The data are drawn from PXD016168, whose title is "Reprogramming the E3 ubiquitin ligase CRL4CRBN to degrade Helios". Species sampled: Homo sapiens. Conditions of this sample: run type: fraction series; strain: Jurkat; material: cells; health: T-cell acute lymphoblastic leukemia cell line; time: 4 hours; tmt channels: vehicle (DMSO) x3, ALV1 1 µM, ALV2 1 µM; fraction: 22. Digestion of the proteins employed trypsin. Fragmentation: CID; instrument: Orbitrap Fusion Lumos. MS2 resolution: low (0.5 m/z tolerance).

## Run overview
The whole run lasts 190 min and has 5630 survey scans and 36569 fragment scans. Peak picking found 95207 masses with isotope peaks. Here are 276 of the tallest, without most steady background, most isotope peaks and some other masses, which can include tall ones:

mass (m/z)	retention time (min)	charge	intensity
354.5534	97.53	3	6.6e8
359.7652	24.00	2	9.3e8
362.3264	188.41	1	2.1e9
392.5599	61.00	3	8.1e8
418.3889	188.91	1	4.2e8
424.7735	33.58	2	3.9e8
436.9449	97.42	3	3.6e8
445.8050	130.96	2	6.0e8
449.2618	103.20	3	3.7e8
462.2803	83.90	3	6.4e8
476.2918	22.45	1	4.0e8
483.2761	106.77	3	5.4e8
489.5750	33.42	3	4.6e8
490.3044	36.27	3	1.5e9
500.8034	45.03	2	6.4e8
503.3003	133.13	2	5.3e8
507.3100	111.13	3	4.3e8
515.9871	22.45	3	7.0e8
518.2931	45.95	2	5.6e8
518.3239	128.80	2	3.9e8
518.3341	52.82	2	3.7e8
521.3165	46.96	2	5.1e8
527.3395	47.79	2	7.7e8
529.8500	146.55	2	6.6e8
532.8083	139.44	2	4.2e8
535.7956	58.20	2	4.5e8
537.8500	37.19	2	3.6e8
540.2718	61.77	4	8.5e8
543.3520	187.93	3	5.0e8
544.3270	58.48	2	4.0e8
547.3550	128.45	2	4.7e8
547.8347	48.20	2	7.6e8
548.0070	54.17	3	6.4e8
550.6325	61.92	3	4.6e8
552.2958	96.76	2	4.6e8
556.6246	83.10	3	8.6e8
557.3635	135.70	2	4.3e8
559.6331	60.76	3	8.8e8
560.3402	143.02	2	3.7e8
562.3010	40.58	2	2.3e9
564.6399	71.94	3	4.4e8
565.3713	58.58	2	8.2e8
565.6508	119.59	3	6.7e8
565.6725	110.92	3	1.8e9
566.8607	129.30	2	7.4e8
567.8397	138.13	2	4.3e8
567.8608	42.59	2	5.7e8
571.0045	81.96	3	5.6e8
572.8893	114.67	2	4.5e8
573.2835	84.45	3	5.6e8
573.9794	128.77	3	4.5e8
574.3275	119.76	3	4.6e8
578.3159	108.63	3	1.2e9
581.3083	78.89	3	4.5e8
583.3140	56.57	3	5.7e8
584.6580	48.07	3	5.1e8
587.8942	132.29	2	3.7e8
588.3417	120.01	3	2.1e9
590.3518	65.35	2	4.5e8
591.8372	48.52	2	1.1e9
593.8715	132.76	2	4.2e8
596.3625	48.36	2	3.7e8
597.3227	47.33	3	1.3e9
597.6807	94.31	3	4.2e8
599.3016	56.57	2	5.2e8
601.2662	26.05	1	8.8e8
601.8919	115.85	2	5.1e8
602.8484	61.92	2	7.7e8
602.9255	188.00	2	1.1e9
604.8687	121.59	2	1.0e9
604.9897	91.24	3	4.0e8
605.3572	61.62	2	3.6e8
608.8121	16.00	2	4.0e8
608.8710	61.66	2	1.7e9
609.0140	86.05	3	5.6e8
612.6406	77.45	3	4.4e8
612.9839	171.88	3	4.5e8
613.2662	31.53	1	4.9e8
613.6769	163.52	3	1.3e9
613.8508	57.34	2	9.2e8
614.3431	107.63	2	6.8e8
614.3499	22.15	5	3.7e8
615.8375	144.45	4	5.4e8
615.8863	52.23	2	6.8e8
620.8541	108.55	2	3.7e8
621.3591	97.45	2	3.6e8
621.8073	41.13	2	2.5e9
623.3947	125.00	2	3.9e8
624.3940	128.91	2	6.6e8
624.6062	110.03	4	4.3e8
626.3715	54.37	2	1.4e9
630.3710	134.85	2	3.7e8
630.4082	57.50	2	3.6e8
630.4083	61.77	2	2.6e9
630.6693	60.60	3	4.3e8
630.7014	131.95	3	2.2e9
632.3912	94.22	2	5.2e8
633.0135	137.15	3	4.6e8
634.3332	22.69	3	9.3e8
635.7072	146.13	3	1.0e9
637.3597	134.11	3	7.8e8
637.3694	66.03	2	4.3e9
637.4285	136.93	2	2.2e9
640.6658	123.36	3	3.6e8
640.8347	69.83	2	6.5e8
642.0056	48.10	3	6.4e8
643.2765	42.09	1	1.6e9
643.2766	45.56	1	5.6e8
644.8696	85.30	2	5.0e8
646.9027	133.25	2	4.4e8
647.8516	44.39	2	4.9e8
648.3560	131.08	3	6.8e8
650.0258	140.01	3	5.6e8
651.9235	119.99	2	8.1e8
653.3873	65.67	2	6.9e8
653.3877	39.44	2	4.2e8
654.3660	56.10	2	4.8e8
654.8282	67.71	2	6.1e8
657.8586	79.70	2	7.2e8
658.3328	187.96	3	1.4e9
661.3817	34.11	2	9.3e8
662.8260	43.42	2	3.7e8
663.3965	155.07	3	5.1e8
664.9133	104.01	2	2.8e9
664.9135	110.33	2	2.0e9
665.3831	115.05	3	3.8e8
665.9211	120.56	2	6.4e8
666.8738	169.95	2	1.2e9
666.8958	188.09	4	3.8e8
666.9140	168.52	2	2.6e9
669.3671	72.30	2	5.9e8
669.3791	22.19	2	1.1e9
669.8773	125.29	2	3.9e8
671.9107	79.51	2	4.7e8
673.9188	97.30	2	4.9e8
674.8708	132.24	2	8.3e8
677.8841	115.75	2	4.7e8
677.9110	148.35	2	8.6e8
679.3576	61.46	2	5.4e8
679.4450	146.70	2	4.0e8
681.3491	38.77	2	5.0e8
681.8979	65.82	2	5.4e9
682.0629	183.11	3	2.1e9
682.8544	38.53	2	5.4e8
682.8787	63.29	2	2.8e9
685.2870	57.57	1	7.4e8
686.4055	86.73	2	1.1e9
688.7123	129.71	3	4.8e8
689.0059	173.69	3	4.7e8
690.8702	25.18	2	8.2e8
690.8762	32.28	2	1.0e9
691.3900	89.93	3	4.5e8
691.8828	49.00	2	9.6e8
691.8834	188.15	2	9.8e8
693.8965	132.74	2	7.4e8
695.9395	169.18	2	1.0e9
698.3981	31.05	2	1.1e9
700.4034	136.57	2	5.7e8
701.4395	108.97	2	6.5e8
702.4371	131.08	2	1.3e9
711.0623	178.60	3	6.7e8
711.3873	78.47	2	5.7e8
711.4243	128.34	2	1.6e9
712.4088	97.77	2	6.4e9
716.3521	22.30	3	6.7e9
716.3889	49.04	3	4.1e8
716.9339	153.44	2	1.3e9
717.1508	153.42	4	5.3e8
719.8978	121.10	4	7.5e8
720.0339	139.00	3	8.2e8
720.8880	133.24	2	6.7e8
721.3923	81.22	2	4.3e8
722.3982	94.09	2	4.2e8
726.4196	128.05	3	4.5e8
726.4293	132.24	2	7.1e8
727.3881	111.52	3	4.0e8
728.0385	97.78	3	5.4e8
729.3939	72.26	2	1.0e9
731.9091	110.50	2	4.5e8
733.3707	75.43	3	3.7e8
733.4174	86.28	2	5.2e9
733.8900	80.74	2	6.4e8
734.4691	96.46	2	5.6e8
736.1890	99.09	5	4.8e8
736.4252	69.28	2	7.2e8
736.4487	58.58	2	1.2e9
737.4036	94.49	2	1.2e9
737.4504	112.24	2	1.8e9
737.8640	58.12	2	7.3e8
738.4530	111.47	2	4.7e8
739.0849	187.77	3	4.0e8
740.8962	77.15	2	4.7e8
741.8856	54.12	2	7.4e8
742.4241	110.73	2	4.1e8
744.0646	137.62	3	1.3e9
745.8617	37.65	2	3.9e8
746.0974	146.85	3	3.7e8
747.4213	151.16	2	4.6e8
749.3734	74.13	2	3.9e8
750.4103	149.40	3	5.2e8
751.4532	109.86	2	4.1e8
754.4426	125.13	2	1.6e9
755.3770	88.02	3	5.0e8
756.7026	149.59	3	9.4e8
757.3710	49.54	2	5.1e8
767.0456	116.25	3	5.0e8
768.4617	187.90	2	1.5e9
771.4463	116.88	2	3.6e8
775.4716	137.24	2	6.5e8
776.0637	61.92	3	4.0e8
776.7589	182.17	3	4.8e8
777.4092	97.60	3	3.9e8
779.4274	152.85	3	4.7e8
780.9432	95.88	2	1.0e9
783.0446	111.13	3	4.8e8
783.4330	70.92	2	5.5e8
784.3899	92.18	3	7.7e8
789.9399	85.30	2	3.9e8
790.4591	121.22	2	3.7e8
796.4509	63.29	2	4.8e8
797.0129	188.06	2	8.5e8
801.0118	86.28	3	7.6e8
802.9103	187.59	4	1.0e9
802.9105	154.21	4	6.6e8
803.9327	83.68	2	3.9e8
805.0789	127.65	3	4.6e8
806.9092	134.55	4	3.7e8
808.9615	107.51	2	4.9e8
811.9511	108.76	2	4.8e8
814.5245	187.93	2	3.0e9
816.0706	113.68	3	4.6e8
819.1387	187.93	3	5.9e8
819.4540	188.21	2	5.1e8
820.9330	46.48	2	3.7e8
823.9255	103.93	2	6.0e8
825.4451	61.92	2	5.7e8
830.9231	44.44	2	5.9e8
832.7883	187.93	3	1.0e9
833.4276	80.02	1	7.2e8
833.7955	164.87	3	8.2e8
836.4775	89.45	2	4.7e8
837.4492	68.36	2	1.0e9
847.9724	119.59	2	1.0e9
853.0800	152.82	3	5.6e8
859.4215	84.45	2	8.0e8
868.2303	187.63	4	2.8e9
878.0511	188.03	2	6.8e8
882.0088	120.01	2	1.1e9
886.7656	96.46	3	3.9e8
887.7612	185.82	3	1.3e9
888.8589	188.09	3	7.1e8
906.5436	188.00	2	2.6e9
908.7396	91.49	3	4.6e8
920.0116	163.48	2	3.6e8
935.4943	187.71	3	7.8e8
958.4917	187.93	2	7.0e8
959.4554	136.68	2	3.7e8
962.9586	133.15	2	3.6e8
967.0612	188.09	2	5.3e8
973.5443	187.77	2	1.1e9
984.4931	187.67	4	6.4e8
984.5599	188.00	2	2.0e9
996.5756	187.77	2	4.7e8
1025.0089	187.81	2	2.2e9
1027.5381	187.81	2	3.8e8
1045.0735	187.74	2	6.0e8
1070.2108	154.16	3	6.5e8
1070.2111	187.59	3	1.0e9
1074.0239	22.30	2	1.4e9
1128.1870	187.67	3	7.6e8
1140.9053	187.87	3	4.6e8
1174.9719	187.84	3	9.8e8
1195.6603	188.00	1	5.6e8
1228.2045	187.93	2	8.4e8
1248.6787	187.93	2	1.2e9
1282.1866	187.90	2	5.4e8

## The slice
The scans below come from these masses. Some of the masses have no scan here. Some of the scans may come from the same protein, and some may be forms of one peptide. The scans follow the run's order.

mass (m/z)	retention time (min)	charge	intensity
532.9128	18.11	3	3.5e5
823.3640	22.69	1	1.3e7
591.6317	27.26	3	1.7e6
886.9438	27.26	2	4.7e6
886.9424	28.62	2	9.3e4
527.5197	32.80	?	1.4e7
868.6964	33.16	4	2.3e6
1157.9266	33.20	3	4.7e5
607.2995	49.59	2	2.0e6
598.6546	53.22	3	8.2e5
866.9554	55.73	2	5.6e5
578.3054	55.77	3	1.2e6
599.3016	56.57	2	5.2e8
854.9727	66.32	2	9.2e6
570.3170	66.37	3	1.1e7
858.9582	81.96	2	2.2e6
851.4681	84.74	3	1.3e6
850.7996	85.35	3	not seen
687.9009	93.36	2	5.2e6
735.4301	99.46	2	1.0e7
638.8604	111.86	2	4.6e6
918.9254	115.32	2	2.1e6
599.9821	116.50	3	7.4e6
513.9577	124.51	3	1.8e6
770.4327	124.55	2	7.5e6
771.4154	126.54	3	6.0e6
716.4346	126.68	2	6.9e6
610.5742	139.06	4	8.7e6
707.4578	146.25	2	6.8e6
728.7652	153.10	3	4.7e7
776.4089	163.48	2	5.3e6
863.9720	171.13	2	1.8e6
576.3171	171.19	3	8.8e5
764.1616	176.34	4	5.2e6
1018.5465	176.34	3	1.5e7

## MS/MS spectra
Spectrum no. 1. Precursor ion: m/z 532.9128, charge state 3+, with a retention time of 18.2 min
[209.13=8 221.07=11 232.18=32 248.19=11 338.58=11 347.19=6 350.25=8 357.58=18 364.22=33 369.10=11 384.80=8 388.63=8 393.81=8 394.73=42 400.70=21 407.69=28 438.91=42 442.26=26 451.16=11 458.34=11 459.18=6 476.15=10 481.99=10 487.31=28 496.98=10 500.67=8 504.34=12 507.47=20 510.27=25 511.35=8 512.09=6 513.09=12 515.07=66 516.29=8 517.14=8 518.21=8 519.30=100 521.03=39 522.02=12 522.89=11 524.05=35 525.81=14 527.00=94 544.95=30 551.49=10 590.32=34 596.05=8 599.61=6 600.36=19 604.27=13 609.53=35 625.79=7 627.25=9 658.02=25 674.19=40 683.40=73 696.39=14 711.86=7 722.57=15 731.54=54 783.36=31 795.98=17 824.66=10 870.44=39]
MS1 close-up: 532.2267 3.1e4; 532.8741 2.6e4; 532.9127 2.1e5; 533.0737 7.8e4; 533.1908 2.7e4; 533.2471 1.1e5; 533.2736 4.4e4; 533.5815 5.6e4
Ions assigned: 232.18 -> y2, 347.19 -> y3, 510.27 -> y4, 696.39 -> y5, 783.36 -> y6, 870.44 -> y7, 504.34 -> y8 2+, 519.30 -> b3, 590.32 -> b4, 364.22 -> b5 2+, 407.69 -> b6 2+, 451.16 -> b7 2+, 625.79 -> b9 2+, 683.40 -> b10 2+, 711.86 -> b11 2+, 442.26 -> b7-H2O 2+, 527.00 -> parent-H2O 3+, 511.35 -> y4 isotope
Match: [+229.1629]-SSDAHSSWYN[+0.9840]GR - 99%
From: RNA-binding motif protein, X-linked 2 (RBMX2, Q9Y388)

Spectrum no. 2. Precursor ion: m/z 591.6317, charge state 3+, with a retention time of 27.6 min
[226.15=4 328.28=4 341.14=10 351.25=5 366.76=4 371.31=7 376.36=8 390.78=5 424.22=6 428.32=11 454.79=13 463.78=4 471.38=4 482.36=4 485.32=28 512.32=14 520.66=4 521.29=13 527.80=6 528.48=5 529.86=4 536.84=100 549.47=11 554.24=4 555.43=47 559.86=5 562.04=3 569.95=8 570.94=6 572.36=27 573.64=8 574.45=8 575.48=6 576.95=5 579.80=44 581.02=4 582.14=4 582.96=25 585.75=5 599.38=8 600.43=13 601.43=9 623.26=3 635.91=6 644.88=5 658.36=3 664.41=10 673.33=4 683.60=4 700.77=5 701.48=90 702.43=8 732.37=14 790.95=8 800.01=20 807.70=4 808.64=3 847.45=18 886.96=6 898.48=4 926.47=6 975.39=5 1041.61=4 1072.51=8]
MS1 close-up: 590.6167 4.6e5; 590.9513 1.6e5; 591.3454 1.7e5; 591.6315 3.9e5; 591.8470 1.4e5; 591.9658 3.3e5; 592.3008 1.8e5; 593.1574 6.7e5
Ions assigned: 371.31 -> y3, 428.32 -> y4, 485.32 -> y5, 572.36 -> y6, 732.37 -> y7, 366.76 -> y7 2+, 847.45 -> y8, 424.22 -> y8 2+, 975.39 -> y9, 1072.51 -> y10, 536.84 -> y10 2+, 471.38 -> b2, 600.43 -> b3, 701.48 -> b4, 926.47 -> b6, 1041.61 -> b7, 521.29 -> b7 2+, 644.88 -> b9 2+, 800.01 -> b13 2+, 555.43 -> y6-NH3, 512.32 -> b7-H2O 2+, 664.41 -> b10-H2O 2+, 790.95 -> b13-H2O 2+, 702.43 -> b4 isotope
Match: [+229.1629]-LQETPQDC[+57.0215]SGGPVR - 99%
From: Histone-lysine N-methyltransferase 2D (KMT2D, O14686)

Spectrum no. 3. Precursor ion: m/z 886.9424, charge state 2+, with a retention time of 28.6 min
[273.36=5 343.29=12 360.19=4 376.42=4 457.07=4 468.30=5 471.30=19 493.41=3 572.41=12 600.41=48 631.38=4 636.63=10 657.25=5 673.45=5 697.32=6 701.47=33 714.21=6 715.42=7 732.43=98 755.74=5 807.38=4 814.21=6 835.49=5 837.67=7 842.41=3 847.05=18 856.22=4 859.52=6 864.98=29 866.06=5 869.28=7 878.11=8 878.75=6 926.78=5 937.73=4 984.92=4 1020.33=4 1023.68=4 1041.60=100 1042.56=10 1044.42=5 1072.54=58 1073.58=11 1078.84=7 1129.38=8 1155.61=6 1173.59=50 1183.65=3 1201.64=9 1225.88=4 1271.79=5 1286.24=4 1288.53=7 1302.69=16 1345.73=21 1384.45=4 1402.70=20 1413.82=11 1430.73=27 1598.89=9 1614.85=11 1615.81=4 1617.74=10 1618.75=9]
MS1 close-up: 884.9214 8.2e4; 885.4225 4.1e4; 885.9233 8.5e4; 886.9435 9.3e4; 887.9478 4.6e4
The same neutral mass as scan 2, at another charge. Shared peaks include scan 2's b2, b3, b4, b7, y7 and y10.
Ions assigned: 732.43 -> y7, 1072.54 -> y10, 1173.59 -> y11, 1302.69 -> y12, 1430.73 -> y13, 343.29 -> b1, 471.30 -> b2, 600.41 -> b3, 701.47 -> b4, 1041.60 -> b7, 1201.64 -> b8, 1288.53 -> b9, 1345.73 -> b10, 1402.70 -> b11, 1598.89 -> b13, 468.30 -> y5-NH3, 715.42 -> y7-NH3, 1155.61 -> y11-H2O, 1023.68 -> b7-H2O, 1183.65 -> b8-H2O, 673.45 -> a4, 572.41 -> y6 or a3, 878.11 -> parent-H2O 2+, 1042.56 -> b7 isotope, 1073.58 -> y10 isotope
Match: [+229.1629]-LQETPQDC[+57.0215]SGGPVR - 99%
From: Histone-lysine N-methyltransferase 2D (KMT2D, O14686)

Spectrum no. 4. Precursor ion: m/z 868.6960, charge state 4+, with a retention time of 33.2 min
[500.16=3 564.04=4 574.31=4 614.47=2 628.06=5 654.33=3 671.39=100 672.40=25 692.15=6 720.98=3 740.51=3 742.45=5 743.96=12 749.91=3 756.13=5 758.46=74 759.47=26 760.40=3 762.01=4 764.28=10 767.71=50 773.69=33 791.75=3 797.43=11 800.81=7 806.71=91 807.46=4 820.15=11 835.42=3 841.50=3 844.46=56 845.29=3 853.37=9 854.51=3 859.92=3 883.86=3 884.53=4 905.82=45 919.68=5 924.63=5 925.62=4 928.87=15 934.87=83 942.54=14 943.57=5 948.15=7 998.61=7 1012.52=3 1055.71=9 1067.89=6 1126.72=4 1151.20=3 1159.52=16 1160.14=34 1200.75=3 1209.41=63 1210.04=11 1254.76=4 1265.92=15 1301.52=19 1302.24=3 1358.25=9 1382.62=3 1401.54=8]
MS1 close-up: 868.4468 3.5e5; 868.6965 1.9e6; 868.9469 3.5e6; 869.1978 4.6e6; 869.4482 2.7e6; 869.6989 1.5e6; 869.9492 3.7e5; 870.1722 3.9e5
Ions assigned: 574.31 -> y5, 671.39 -> y6, 758.46 -> y7, 942.54 -> y9, 1055.71 -> y10, 614.47 -> b3, 742.45 -> b4, 998.61 -> b6, 1126.72 -> b7, 1254.76 -> b8, 1382.62 -> b9, 1159.52 -> b17 2+, 1209.41 -> b18 2+, 1265.92 -> b19 2+, 1401.54 -> b22 2+, 654.33 -> y6-NH3, 924.63 -> y9-H2O, 1301.52 -> b20 2+ or y23 2+, 672.40 -> y6 isotope, 759.47 -> y7 isotope, 943.57 -> y9 isotope
Match: [+229.1629]-QQQQQQQQQQQQQQHSAVLALSPSQSPR - 99%
From: Histone-lysine N-methyltransferase 2D (KMT2D, O14686)

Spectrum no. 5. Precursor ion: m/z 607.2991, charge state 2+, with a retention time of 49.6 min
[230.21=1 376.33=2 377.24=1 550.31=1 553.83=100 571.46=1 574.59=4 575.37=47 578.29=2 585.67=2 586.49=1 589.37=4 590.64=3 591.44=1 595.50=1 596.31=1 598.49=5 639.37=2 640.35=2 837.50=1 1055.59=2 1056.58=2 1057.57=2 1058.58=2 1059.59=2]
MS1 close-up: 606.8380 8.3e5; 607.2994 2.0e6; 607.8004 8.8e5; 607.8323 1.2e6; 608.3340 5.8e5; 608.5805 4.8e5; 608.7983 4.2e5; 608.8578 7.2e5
Ions assigned: 575.37 -> a3, 598.49 -> parent-H2O 2+
Match: [+229.1629]-M[+15.9949]PEC[+57.0215]YIR - 60%
From: U6 snRNA-associated Sm-like protein LSm4 (LSM4, Q9Y4Z0), if the peptide is right

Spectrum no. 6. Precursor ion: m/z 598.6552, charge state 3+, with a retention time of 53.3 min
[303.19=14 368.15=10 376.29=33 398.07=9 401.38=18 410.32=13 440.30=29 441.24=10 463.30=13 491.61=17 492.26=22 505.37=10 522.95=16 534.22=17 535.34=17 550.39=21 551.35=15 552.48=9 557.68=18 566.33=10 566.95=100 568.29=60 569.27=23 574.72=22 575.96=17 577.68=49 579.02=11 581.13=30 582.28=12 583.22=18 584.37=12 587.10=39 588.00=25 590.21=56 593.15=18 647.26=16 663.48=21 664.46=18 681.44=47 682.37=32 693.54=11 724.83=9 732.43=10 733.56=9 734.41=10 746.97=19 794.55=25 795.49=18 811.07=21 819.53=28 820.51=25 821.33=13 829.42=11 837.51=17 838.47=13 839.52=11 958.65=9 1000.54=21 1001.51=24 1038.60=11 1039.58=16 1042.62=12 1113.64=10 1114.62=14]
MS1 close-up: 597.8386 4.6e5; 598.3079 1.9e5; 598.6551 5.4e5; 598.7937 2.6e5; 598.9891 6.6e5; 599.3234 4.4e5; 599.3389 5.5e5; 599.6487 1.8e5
Ions assigned: 303.19 -> y2, 440.30 -> y3, 568.29 -> y4, 681.44 -> y5, 794.55 -> y6, 398.07 -> y6 2+, 522.95 -> y8 2+, 566.33 -> y9 2+, 837.51 -> b6, 1000.54 -> b7, 1113.64 -> b8, 1114.62 -> y9-NH3, 732.43 -> b5-H2O, 663.48 -> b4 or y5-H2O, 441.24 -> y3 isotope, 569.27 -> y4 isotope
Match: [+229.1629]-AFSQSSYLIQHQR - 99%
From: Endothelial zinc finger protein induced by tumor necrosis factor alpha (ZNF71, Q9NQZ8)

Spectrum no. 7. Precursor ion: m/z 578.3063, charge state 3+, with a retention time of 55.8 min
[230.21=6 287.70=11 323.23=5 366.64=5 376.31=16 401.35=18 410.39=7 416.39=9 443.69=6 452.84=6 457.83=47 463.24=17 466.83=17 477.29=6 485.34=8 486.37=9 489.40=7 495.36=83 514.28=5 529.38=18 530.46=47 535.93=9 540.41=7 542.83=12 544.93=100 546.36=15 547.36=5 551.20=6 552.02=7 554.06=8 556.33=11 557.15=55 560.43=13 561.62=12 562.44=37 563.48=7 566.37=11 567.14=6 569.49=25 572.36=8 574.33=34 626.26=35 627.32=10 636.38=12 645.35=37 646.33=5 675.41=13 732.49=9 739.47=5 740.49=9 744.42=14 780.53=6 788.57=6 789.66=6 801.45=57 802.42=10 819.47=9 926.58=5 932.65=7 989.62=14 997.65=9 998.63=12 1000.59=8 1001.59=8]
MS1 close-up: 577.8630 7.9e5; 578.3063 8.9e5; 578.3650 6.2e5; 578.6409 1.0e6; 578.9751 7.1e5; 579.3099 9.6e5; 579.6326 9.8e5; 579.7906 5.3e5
Ions assigned: 477.29 -> y4, 574.33 -> y5, 287.70 -> y5 2+, 645.35 -> y6, 323.23 -> y6 2+, 744.42 -> y7, 801.45 -> y8, 401.35 -> y8 2+, 457.83 -> y9 2+, 1001.59 -> y10, 547.36 -> b3, 675.41 -> b4, 732.49 -> b5, 819.47 -> b6, 932.65 -> b7, 466.83 -> b7 2+, 989.62 -> b8, 495.36 -> b8 2+, 544.93 -> b9 2+, 556.33 -> y5-H2O, 529.38 -> b3-H2O, 486.37 -> b8-H2O 2+, 535.93 -> b9-H2O 2+, 646.33 -> y6 isotope
Match: [+229.1629]-VM[+15.9949]AQGSIGVAPGMNR - 99%
From: Histone-lysine N-methyltransferase 2D (KMT2D, O14686)

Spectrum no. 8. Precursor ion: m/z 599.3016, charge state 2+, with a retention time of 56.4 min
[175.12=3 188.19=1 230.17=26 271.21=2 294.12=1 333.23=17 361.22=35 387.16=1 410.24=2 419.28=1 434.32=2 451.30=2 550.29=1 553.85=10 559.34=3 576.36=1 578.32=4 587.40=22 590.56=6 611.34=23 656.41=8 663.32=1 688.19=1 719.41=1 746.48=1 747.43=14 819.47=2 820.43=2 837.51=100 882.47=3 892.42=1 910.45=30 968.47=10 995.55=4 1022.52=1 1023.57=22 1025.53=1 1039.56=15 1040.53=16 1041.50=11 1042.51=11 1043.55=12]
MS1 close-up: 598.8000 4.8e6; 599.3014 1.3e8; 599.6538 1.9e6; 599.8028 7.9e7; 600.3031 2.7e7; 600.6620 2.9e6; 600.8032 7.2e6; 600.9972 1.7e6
Ions assigned: 175.12 -> y1, 451.30 -> y3, 611.34 -> y4, 837.51 -> y6, 361.22 -> b1, 587.40 -> b3, 747.43 -> b4, 910.45 -> b5, 1023.57 -> b6, 271.21 -> y2-NH3, 434.32 -> y3-NH3, 819.47 -> y6-H2O, 410.24 -> y6-H2O 2+, 892.42 -> b5-H2O, 333.23 -> a1, 559.34 -> a3, 882.47 -> a5, 995.55 -> a6, 590.56 -> parent-H2O 2+
Match: [+229.1629]-MPEC[+57.0215]YIR - 99%
From: U6 snRNA-associated Sm-like protein LSm4 (LSM4, Q9Y4Z0)

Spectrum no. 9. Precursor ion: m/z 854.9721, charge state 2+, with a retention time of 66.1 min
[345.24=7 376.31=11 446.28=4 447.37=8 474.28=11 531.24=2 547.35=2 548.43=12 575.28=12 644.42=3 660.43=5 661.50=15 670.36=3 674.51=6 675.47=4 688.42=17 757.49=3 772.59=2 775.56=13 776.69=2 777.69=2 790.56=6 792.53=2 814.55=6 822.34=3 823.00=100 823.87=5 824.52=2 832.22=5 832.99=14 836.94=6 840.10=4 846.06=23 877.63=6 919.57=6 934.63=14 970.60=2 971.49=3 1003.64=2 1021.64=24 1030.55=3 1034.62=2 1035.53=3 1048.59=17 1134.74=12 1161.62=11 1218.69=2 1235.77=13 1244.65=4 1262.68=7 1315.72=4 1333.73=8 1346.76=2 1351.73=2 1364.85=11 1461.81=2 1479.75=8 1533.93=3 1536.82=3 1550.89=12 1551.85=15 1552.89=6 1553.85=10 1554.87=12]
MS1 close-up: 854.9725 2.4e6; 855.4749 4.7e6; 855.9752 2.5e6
Ions assigned: 376.31 -> y1, 447.37 -> y2, 548.43 -> y3, 661.50 -> y4, 790.56 -> y5, 877.63 -> y6, 934.63 -> y7, 1021.64 -> y8, 1134.74 -> y9, 1235.77 -> y10, 1364.85 -> y11, 345.24 -> b1, 474.28 -> b2, 575.28 -> b3, 688.42 -> b4, 775.56 -> b5, 919.57 -> b7, 1048.59 -> b8, 1161.62 -> b9, 1262.68 -> b10, 1333.73 -> b11, 644.42 -> y4-NH3, 772.59 -> y5-H2O, 1003.64 -> y8-H2O, 1218.69 -> y10-NH3, 1346.76 -> y11-H2O, 670.36 -> b4-H2O, 757.49 -> b5-H2O, 814.55 -> b6-H2O, 1030.55 -> b8-H2O, 1244.65 -> b10-H2O, 1315.72 -> b11-H2O, 446.28 -> a2, 547.35 -> a3, 660.43 -> a4, 846.06 -> parent-H2O 2+, 776.69 -> b5 isotope
Match: [+229.1629]-DETLSGSELTAK[+229.1629] - 99%
From: Transformation/transcription domain-associated protein (TRRAP, Q9Y4A5)

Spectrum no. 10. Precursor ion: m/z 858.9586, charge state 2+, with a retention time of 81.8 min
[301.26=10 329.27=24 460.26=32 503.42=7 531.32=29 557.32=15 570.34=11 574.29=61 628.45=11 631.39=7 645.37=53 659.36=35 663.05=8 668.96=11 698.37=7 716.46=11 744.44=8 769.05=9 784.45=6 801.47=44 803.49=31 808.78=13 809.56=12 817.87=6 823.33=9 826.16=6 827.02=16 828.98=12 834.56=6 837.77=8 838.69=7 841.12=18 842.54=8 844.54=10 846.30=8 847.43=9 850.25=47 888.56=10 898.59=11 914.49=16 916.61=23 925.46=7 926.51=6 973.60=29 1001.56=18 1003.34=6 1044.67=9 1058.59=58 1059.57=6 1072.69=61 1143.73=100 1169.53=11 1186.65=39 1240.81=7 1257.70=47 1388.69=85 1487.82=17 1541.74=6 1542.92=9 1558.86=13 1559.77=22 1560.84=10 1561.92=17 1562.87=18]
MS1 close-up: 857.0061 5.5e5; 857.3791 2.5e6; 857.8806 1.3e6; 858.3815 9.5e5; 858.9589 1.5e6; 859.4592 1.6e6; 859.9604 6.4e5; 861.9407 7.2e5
Compared with scan 7, this peptide measures about 15.99 Da lighter. Shared peaks include scan 7's y5, y6, y7, y8 and y10. Moved by the same mass: scan 7's b3 to 531.32, b4 to 659.36, b5 to 716.46, b6 to 803.49, b7 to 916.61.
Ions assigned: 574.29 -> y5, 645.37 -> y6, 744.44 -> y7, 801.47 -> y8, 914.49 -> y9, 1001.56 -> y10, 1058.59 -> y11, 1186.65 -> y12, 1257.70 -> y13, 1388.69 -> y14, 329.27 -> b1, 460.26 -> b2, 531.32 -> b3, 659.36 -> b4, 716.46 -> b5, 803.49 -> b6, 916.61 -> b7, 973.60 -> b8, 1072.69 -> b9, 1143.73 -> b10, 1240.81 -> b11, 1542.92 -> b14, 557.32 -> y5-NH3, 784.45 -> y8-NH3, 1169.53 -> y12-NH3, 698.37 -> b5-H2O, 898.59 -> b7-H2O, 301.26 -> a1, 503.42 -> a3, 631.39 -> a4, 888.56 -> a7, 1044.67 -> a9, 850.25 -> parent-H2O 2+, 1059.57 -> y11 isotope
Match: [+229.1629]-VMAQGSIGVAPGMNR - 99%
From: Histone-lysine N-methyltransferase 2D (KMT2D, O14686)

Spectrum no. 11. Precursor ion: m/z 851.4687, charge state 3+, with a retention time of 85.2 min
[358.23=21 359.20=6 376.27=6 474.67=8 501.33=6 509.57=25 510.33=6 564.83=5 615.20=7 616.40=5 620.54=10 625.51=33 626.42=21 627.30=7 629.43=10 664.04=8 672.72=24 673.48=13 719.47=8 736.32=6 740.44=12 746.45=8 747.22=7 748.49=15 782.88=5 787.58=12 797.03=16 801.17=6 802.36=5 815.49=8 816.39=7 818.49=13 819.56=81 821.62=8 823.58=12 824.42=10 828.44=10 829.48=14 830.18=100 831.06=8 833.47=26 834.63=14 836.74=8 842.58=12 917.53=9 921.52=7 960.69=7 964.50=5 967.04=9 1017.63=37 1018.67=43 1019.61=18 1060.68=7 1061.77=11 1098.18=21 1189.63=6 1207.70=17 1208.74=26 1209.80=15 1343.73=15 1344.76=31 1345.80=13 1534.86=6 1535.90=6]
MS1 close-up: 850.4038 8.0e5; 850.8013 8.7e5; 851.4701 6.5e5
Ions assigned: 823.58 -> y7, 1017.63 -> y9, 509.57 -> y9 2+, 1343.73 -> y12, 672.72 -> y12 2+, 358.23 -> b1, 625.51 -> b4, 1060.68 -> b8, 1207.70 -> b9, 833.47 -> b6-NH3, 1189.63 -> b9-H2O, 359.20 -> b1 isotope, 834.63 -> b6-NH3 isotope
Match: [+229.1629]-QPGLPQPLM[+15.9949]PTQPPAHALQQR with an M+2 precursor - 80%; or [+229.1629]-QPGLPQPLM[+15.9949]PTQPPAHALQ[+0.9840]QR with an M+1 precursor - 10%; or [+229.1629]-QPGLPQPLM[+15.9949]PTQPPAHALQQ[+0.9840]R with an M+1 precursor - 10%
From: Histone-lysine N-methyltransferase 2D (KMT2D, O14686)

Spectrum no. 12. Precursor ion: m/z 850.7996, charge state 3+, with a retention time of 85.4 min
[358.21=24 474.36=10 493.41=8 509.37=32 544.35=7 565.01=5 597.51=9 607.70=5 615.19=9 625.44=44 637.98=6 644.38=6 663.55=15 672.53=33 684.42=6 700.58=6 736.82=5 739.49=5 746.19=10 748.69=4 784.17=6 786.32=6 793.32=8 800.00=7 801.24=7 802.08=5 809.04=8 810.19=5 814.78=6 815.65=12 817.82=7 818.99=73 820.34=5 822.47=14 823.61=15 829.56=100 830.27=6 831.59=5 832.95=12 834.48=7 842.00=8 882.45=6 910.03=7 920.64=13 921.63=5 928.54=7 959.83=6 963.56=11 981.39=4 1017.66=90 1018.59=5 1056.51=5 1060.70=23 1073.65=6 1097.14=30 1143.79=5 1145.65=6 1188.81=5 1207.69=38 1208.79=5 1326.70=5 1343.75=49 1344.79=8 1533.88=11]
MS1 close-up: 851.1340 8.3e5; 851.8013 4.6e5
Ions assigned: 544.35 -> y4, 823.61 -> y7, 920.64 -> y8, 1017.66 -> y9, 509.37 -> y9 2+, 1145.65 -> y10, 1343.75 -> y12, 672.53 -> y12 2+, 746.19 -> y13 2+, 963.56 -> y17 2+, 1097.14 -> y20 2+, 358.21 -> b1, 625.44 -> b4, 474.36 -> b7 2+, 1060.70 -> b8, 1207.69 -> b9, 1533.88 -> b12, 1188.81 -> b20 2+, 1326.70 -> y12-NH3, 663.55 -> y12-H2O 2+, 842.00 -> y15-H2O 2+, 822.47 -> a6, 597.51 -> a4 or y5-H2O, 921.63 -> y8 isotope, 1018.59 -> y9 isotope, 1208.79 -> b9 isotope, 1344.79 -> y12 isotope
Match: [+229.1629]-QPGLPQPLM[+15.9949]PTQPPAHALQQR - 99%
From: Histone-lysine N-methyltransferase 2D (KMT2D, O14686)

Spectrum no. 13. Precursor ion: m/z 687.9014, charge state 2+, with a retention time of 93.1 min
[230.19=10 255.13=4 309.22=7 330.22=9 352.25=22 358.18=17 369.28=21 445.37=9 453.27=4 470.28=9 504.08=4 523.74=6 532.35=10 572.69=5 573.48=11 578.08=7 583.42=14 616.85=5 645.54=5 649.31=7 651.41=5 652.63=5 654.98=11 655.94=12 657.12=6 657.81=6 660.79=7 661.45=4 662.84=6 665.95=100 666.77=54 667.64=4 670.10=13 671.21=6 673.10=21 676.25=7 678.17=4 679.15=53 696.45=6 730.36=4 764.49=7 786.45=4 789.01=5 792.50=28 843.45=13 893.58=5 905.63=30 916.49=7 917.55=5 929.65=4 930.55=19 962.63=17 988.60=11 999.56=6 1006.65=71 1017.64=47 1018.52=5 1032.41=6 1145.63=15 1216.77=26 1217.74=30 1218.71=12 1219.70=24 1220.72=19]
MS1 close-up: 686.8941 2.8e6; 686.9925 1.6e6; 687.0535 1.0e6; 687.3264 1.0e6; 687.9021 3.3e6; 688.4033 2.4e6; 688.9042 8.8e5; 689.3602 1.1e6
Ions assigned: 369.28 -> y3, 470.28 -> y4, 583.42 -> y5, 696.45 -> y6, 843.45 -> y7, 930.55 -> y8, 1017.64 -> y9, 358.18 -> b1, 445.37 -> b2, 532.35 -> b3, 792.50 -> b5, 905.63 -> b6, 1006.65 -> b7, 255.13 -> y2-NH3, 352.25 -> y3-NH3, 453.27 -> y4-NH3, 999.56 -> y9-H2O, 661.45 -> b4-H2O, 988.60 -> b7-H2O, 330.22 -> a1, 651.41 -> a4, 764.49 -> a5, 679.15 -> parent-H2O 2+, 1018.52 -> y9 isotope
Match: [+229.1629]-QSSFILTPPR - 99%
From: Centromere protein L (CENPL, Q8N0S6)

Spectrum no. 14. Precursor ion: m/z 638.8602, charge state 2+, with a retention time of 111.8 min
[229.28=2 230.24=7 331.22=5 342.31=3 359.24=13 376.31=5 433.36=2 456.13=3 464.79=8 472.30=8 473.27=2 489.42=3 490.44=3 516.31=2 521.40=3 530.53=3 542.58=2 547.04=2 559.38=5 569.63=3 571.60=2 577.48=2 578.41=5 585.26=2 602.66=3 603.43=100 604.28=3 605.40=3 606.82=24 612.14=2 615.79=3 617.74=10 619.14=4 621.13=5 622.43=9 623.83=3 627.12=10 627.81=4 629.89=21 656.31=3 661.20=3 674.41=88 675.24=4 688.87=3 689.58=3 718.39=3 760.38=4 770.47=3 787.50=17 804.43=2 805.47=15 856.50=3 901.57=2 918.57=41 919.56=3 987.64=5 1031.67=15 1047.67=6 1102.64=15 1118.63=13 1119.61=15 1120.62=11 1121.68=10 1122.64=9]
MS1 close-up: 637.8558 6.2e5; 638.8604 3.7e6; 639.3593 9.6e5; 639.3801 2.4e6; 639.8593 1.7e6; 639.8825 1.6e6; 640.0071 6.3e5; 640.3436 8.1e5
Ions assigned: 603.43 -> y5, 718.39 -> y6, 805.47 -> y7, 918.57 -> y8, 472.30 -> b2, 559.38 -> b3, 674.41 -> b4, 787.50 -> b5, 1031.67 -> b7, 1102.64 -> b8, 229.28 -> y2-NH3, 342.31 -> y3-NH3, 901.57 -> y8-NH3, 656.31 -> b4-H2O, 331.22 -> a1, 359.24 -> b1 or y3, 629.89 -> parent-H2O 2+, 604.28 -> y5 isotope, 675.24 -> b4 isotope, 919.56 -> y8 isotope
Match: [+229.1629]-EISDLMLAR - 99%
From: Rho guanine nucleotide exchange factor 11 (ARHGEF11, O15085)

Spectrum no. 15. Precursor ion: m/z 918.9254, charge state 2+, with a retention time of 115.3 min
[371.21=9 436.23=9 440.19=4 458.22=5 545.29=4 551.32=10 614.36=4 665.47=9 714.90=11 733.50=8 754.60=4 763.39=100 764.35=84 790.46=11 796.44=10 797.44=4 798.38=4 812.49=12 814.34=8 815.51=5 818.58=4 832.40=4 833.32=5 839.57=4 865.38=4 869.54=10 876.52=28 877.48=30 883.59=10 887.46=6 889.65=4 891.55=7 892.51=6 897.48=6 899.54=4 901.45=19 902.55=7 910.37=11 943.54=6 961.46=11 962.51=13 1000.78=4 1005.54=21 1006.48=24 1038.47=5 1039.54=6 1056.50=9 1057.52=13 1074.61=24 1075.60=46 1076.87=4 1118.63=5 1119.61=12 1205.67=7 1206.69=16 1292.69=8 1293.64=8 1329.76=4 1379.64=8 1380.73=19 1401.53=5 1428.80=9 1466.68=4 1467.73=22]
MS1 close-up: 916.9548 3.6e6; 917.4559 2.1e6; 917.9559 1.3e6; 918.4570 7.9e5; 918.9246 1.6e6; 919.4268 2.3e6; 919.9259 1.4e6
Ions assigned: 436.23 -> y4, 551.32 -> y5, 763.39 -> y7, 876.52 -> y8, 1005.54 -> y9, 1118.63 -> y10, 1205.67 -> y11, 1292.69 -> y12, 1379.64 -> y13, 1466.68 -> y14, 790.46 -> y15 2+, 371.21 -> b3, 458.22 -> b4, 545.29 -> b5, 832.40 -> b8, 961.46 -> b9, 1074.61 -> b10, 440.19 -> b4-H2O, 614.36 -> b6-H2O, 814.34 -> b8-H2O, 943.54 -> b9-H2O, 1056.50 -> b10-H2O, 815.51 -> b8-H2O isotope, 1293.64 -> y12 isotope
Match: C[+57.0215]PLSSSSLEIPDDFGGR - 99%
From: Tetratricopeptide repeat protein 14 (TTC14, Q96N46)

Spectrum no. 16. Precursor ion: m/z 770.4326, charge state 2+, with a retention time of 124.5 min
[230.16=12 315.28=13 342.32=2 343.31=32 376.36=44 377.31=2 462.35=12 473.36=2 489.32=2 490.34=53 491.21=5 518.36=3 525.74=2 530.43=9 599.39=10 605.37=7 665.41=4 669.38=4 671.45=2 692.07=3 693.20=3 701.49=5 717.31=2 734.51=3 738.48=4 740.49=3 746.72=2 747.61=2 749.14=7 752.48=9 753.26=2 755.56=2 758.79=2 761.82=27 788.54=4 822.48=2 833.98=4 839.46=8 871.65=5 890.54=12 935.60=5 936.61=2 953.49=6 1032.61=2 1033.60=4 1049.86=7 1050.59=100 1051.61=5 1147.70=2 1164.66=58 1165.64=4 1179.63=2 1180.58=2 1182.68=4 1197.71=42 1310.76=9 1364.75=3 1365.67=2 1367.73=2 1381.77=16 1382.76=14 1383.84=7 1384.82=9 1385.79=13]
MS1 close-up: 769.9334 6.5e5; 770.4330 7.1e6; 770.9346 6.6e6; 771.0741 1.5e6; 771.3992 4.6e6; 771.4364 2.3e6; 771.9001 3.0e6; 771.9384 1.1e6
Ions assigned: 376.36 -> y1, 605.37 -> y3, 752.48 -> y4, 839.46 -> y5, 953.49 -> y6, 1050.59 -> y7, 525.74 -> y7 2+, 1197.71 -> y8, 599.39 -> y8 2+, 343.31 -> b1, 490.34 -> b2, 701.49 -> b4, 788.54 -> b5, 1164.66 -> b8, 734.51 -> y4-H2O, 822.48 -> y5-NH3, 1033.60 -> y7-NH3, 1179.63 -> y8-H2O, 1147.70 -> b8-NH3, 315.28 -> a1, 462.35 -> a2, 377.31 -> y1 isotope, 1051.61 -> y7 isotope, 1165.64 -> b8 isotope
Match: [+229.1629]-LFPNSFNDK[+229.1629] - 99%
From: Transformation/transcription domain-associated protein (TRRAP, Q9Y4A5)

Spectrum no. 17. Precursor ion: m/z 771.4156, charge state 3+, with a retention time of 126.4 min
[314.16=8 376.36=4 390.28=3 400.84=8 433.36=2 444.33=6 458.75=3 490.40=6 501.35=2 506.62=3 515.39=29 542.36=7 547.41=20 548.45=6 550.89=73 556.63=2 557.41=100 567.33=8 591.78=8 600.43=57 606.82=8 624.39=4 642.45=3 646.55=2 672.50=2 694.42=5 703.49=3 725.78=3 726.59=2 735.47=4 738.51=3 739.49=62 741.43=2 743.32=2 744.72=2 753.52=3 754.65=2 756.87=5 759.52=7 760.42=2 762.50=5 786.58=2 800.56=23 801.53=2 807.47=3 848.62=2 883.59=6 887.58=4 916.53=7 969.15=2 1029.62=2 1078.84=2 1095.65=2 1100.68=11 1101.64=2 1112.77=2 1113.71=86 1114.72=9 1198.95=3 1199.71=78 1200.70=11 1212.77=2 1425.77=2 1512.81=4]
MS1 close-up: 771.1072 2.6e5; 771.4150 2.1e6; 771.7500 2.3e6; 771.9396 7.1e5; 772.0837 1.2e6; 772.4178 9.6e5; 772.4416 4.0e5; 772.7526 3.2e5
Ions assigned: 376.36 -> y1, 433.36 -> y2, 490.40 -> y3, 547.41 -> y4, 646.55 -> y5, 703.49 -> y6, 800.56 -> y7, 400.84 -> y7 2+, 887.58 -> y8, 444.33 -> y8 2+, 1113.71 -> y10, 557.41 -> y10 2+, 1212.77 -> y11, 606.82 -> y11 2+, 642.45 -> y12 2+, 390.28 -> b1, 916.53 -> b6, 1029.62 -> b7, 515.39 -> b7 2+, 1100.68 -> b8, 550.89 -> b8 2+, 1199.71 -> b9, 600.43 -> b9 2+, 1425.77 -> b11, 1512.81 -> b12, 756.87 -> b12 2+, 883.59 -> b15 2+, 969.15 -> b18 2+, 1095.65 -> y10-H2O, 801.53 -> y7 isotope, 1101.64 -> b8 isotope, 1114.72 -> y10 isotope, 1200.70 -> b9 isotope
Match: [+229.1629]-C[+57.0215]PSLDNLAVPESPGVGGGK[+229.1629] - 99%
From: Histone-lysine N-methyltransferase 2D (KMT2D, O14686)

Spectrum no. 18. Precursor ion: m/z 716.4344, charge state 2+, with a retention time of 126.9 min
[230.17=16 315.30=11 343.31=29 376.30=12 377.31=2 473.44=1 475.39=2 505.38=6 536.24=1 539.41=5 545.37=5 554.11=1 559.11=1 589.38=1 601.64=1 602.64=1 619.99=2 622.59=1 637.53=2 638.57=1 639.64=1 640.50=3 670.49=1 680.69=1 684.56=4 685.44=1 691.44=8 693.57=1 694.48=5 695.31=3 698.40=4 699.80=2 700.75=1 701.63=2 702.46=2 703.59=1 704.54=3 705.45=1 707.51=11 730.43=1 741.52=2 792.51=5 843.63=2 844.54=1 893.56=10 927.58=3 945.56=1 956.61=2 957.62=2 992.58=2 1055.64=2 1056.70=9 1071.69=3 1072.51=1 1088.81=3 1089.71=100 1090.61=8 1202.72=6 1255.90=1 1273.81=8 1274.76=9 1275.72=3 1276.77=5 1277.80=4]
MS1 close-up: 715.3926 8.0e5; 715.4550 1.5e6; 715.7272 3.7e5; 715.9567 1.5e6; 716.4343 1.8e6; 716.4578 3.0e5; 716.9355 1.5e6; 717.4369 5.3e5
Ions assigned: 376.30 -> y1, 505.38 -> y2, 691.44 -> y3, 792.51 -> y4, 893.56 -> y5, 1089.71 -> y7, 545.37 -> y7 2+, 343.31 -> b1, 539.41 -> b3, 640.50 -> b4, 741.52 -> b5, 927.58 -> b6, 1056.70 -> b7, 1071.69 -> y7-H2O, 315.30 -> a1, 707.51 -> parent-H2O 2+, 377.31 -> y1 isotope, 1072.51 -> y7-H2O isotope, 1090.61 -> y7 isotope
Match: [+229.1629]-LPVTTWEK[+229.1629] - 99%
From: Histone-lysine N-methyltransferase 2D (KMT2D, O14686)

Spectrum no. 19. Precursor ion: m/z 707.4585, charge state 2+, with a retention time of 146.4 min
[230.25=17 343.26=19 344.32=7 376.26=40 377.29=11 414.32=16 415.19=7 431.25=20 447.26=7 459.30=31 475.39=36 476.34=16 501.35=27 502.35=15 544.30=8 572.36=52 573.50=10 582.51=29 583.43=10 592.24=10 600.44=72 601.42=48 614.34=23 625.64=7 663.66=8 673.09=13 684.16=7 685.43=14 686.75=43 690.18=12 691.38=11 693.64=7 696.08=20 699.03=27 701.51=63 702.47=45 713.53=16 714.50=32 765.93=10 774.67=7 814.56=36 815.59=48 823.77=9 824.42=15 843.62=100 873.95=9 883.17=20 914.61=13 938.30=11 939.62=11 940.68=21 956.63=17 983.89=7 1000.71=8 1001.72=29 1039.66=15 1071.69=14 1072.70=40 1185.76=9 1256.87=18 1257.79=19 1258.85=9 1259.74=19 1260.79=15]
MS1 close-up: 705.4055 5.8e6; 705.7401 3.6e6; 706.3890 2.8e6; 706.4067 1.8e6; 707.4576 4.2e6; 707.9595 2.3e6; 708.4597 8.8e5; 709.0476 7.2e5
Ions assigned: 376.26 -> y1, 475.39 -> y2, 701.51 -> y4, 814.56 -> y5, 1000.71 -> y7, 1071.69 -> y8, 343.26 -> b1, 414.32 -> b2, 501.35 -> b3, 600.44 -> b4, 713.53 -> b5, 939.62 -> b7, 582.51 -> b4-H2O, 377.29 -> y1 isotope, 476.34 -> y2 isotope, 583.43 -> b4-H2O isotope
Match: [+229.1629]-LASVLPEVK[+229.1629] - 99%
From: Histone-lysine N-methyltransferase 2D (KMT2D, O14686)

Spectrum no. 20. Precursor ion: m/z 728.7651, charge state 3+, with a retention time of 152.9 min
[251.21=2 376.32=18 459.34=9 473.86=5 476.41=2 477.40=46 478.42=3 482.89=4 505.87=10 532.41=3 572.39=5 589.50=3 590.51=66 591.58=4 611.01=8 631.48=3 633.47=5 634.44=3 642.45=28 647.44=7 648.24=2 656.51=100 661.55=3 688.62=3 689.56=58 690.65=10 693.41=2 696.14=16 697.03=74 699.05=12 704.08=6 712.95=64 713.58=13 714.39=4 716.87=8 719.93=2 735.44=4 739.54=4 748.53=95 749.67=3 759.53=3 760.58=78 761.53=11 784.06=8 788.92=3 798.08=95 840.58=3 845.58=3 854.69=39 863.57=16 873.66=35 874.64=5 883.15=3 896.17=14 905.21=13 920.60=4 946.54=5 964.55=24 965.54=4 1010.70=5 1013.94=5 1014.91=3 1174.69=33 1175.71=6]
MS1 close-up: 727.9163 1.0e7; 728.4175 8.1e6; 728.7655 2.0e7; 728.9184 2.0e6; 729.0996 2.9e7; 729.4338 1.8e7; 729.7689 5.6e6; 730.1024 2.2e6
Ions assigned: 376.32 -> y1, 477.40 -> y2, 590.51 -> y3, 689.56 -> y4, 760.58 -> y5, 873.66 -> y6, 1010.70 -> y7, 505.87 -> y7 2+, 611.01 -> y9 2+, 661.55 -> y10 2+, 459.34 -> b2, 572.39 -> b3, 735.44 -> b4, 964.55 -> b6, 1174.69 -> b8, 656.51 -> b9 2+, 712.95 -> b10 2+, 748.53 -> b11 2+, 798.08 -> b12 2+, 854.69 -> b13 2+, 905.21 -> b14 2+, 946.54 -> b6-H2O, 647.44 -> b9-H2O 2+, 896.17 -> b14-H2O 2+, 863.57 -> b5 or y13 2+, 478.42 -> y2 isotope, 591.58 -> y3 isotope, 690.65 -> y4 isotope, 761.53 -> y5 isotope, 874.64 -> y6 isotope, 965.54 -> b6 isotope, 1175.71 -> b8 isotope
Match: [+229.1629]-NDLYQTPLHLAVITK[+229.1629] - 99%
From: Nuclear factor NF-kappa-B p105 subunit (NFKB1, P19838)

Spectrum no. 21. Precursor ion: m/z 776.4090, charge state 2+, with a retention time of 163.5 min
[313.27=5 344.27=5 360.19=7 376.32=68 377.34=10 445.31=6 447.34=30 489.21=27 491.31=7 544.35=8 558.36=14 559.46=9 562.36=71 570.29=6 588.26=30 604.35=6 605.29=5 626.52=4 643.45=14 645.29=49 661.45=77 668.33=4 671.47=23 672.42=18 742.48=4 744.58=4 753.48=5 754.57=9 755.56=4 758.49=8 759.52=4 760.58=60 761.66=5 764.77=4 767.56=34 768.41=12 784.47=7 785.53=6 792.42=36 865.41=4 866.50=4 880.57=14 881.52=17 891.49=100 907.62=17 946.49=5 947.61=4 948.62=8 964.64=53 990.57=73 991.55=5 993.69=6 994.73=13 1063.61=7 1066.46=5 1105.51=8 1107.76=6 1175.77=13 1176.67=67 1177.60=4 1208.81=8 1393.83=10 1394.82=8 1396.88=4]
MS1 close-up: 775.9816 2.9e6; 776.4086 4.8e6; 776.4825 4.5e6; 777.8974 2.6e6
Ions assigned: 376.32 -> y1, 491.31 -> y2, 604.35 -> y3, 661.45 -> y4, 946.49 -> y7, 1175.77 -> y9, 377.34 -> b1, 891.49 -> b6, 948.62 -> b7, 1176.67 -> b9, 643.45 -> y4-H2O, 588.26 -> b3-H2O or y9 2+, 767.56 -> parent-H2O 2+, 1177.60 -> b9 isotope
Match: [+229.1629]-M[+15.9949]DNAVDGLDK[+229.1629] - 55%; or [+229.1629]-M[+15.9949]DNADVGLDK[+229.1629] - 15%
From: Phosphatase and actin regulator 2 (PHACTR2, O75167), if the peptide is right

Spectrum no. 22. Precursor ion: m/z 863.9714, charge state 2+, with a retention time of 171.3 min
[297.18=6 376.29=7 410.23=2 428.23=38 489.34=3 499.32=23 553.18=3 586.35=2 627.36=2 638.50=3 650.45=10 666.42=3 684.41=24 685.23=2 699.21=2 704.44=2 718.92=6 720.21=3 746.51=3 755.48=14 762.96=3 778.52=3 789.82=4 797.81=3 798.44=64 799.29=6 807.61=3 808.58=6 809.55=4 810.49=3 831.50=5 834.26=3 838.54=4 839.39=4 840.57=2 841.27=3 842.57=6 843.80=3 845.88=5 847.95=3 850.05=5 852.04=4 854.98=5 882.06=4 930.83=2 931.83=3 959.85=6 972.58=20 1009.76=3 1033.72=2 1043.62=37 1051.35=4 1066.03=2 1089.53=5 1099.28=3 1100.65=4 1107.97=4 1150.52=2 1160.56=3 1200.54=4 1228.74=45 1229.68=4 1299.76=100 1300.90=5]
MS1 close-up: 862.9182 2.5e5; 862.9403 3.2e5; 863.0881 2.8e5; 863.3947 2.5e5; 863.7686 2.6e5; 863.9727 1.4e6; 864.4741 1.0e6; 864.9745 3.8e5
Ions assigned: 428.23 -> y4, 499.32 -> y5, 627.36 -> y6, 684.41 -> y7, 755.48 -> y8, 586.35 -> b3, 746.51 -> b4, 972.58 -> b6, 1043.62 -> b7, 1100.65 -> b8, 1228.74 -> b9, 1299.76 -> b10, 410.23 -> y4-H2O, 666.42 -> y7-H2O, 842.57 -> b5-NH3, 831.50 -> a5, 854.98 -> parent-H2O 2+, 685.23 -> y7 isotope, 1229.68 -> b9 isotope, 1300.90 -> b10 isotope
Match: [+229.1629]-IQDC[+57.0215]LLAGQAPQAL - 99%
From: Protein timeless homolog (TIMELESS, Q9UNS1)

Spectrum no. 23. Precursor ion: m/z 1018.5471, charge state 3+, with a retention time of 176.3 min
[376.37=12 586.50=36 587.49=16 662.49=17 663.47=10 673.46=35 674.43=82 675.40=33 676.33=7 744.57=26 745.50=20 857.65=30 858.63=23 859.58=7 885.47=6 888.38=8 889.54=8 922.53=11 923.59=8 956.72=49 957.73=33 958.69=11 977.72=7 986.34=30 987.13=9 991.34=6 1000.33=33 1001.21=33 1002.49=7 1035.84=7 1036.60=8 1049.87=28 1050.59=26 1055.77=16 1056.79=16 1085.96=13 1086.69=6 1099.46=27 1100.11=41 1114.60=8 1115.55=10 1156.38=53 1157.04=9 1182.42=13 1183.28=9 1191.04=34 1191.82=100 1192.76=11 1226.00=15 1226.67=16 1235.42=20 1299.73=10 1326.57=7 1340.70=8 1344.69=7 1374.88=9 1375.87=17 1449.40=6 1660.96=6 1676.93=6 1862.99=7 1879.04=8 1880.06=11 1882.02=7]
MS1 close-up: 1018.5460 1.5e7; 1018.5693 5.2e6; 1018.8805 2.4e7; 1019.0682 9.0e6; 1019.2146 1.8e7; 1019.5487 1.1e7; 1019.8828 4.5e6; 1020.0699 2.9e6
Ions assigned: 376.37 -> y1, 586.50 -> y3, 673.46 -> y4, 744.57 -> y5, 857.65 -> y6, 956.72 -> y7, 1055.77 -> y8, 1085.96 -> y18 2+, 674.43 -> b4, 1299.73 -> b10, 1000.33 -> b16 2+, 1049.87 -> b17 2+, 1099.46 -> b18 2+, 922.53 -> b15-H2O 2+, 1191.04 -> y20 2+ or b20 2+, 587.49 -> y3 isotope, 675.40 -> b4 isotope, 957.73 -> y7 isotope
Match: [+229.1629]-DITDPLSLNTC[+57.0215]TDEGHVVLASPLK[+229.1629] - 90%
From: 7SK snRNA methylphosphate capping enzyme (MEPCE, Q7L2J0)

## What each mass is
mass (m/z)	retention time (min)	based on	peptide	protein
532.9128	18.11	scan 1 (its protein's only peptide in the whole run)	[+229.1629]-SSDAHSSWYN[+0.9840]GR	RBMX2 (rests on one peptide)
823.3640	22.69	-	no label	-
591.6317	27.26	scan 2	[+229.1629]-LQETPQDC[+57.0215]SGGPVR	KMT2D
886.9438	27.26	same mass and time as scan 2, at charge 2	[+229.1629]-LQETPQDC[+57.0215]SGGPVR	KMT2D
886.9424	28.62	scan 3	[+229.1629]-LQETPQDC[+57.0215]SGGPVR	KMT2D
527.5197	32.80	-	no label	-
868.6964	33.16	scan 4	[+229.1629]-QQQQQQQQQQQQQQHSAVLALSPSQSPR	KMT2D
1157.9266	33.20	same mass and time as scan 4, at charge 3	[+229.1629]-QQQQQQQQQQQQQQHSAVLALSPSQSPR	KMT2D
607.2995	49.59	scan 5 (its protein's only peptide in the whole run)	[+229.1629]-M[+15.9949]PEC[+57.0215]YIR (uncertain)	LSM4, if the peptide is right (rests on one peptide)
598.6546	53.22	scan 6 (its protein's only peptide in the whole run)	[+229.1629]-AFSQSSYLIQHQR	ZNF71 (rests on one peptide)
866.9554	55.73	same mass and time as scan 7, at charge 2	[+229.1629]-VM[+15.9949]AQGSIGVAPGMNR	KMT2D
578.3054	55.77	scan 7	[+229.1629]-VM[+15.9949]AQGSIGVAPGMNR	KMT2D
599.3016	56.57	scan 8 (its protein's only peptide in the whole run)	[+229.1629]-MPEC[+57.0215]YIR	LSM4 (rests on one peptide)
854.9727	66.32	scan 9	[+229.1629]-DETLSGSELTAK[+229.1629]	TRRAP
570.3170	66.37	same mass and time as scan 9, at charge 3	[+229.1629]-DETLSGSELTAK[+229.1629]	TRRAP
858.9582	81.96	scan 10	[+229.1629]-VMAQGSIGVAPGMNR	KMT2D
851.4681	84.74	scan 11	[+229.1629]-QPGLPQPLM[+15.9949]PTQPPAHALQQR with an M+2 precursor (uncertain)	KMT2D
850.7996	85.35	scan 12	[+229.1629]-QPGLPQPLM[+15.9949]PTQPPAHALQQR	KMT2D
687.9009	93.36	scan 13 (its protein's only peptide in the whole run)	[+229.1629]-QSSFILTPPR	CENPL (rests on one peptide)
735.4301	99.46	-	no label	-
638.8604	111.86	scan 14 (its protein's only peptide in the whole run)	[+229.1629]-EISDLMLAR	ARHGEF11 (rests on one peptide)
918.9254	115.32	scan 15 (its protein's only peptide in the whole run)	C[+57.0215]PLSSSSLEIPDDFGGR	TTC14 (rests on one peptide)
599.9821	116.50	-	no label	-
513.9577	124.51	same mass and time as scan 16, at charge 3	[+229.1629]-LFPNSFNDK[+229.1629]	TRRAP
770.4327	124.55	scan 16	[+229.1629]-LFPNSFNDK[+229.1629]	TRRAP
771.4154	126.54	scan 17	[+229.1629]-C[+57.0215]PSLDNLAVPESPGVGGGK[+229.1629]	KMT2D
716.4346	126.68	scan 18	[+229.1629]-LPVTTWEK[+229.1629]	KMT2D
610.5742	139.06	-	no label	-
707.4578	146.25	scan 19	[+229.1629]-LASVLPEVK[+229.1629]	KMT2D
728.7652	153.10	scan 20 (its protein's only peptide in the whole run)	[+229.1629]-NDLYQTPLHLAVITK[+229.1629]	NFKB1 (rests on one peptide)
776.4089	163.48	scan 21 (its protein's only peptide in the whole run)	[+229.1629]-M[+15.9949]DNAVDGLDK[+229.1629] (uncertain)	PHACTR2, if the peptide is right (rests on one peptide)
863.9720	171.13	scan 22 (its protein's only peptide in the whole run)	[+229.1629]-IQDC[+57.0215]LLAGQAPQAL	TIMELESS (rests on one peptide)
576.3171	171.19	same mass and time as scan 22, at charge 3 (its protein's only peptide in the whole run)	[+229.1629]-IQDC[+57.0215]LLAGQAPQAL	TIMELESS (rests on one peptide)
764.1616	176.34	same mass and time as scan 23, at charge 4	[+229.1629]-DITDPLSLNTC[+57.0215]TDEGHVVLASPLK[+229.1629]	MEPCE
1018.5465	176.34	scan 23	[+229.1629]-DITDPLSLNTC[+57.0215]TDEGHVVLASPLK[+229.1629]	MEPCE

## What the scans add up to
- Scans 2, 3, 4, 7, 10, 11, 12, 17, 18 and 19: 7 peptides of Histone-lysine N-methyltransferase 2D (KMT2D, O14686). These scans cover residues 51-64, 2249-2267, 3111-3119, 3322-3342, 3438-3452, 3599-3626 and 4769-4776 of its 5537 residues.
- Scans 9 and 16: 2 peptides of Transformation/transcription domain-associated protein (TRRAP, Q9Y4A5). These scans cover residues 1454-1462 and 2427-2438 of its 3859 residues.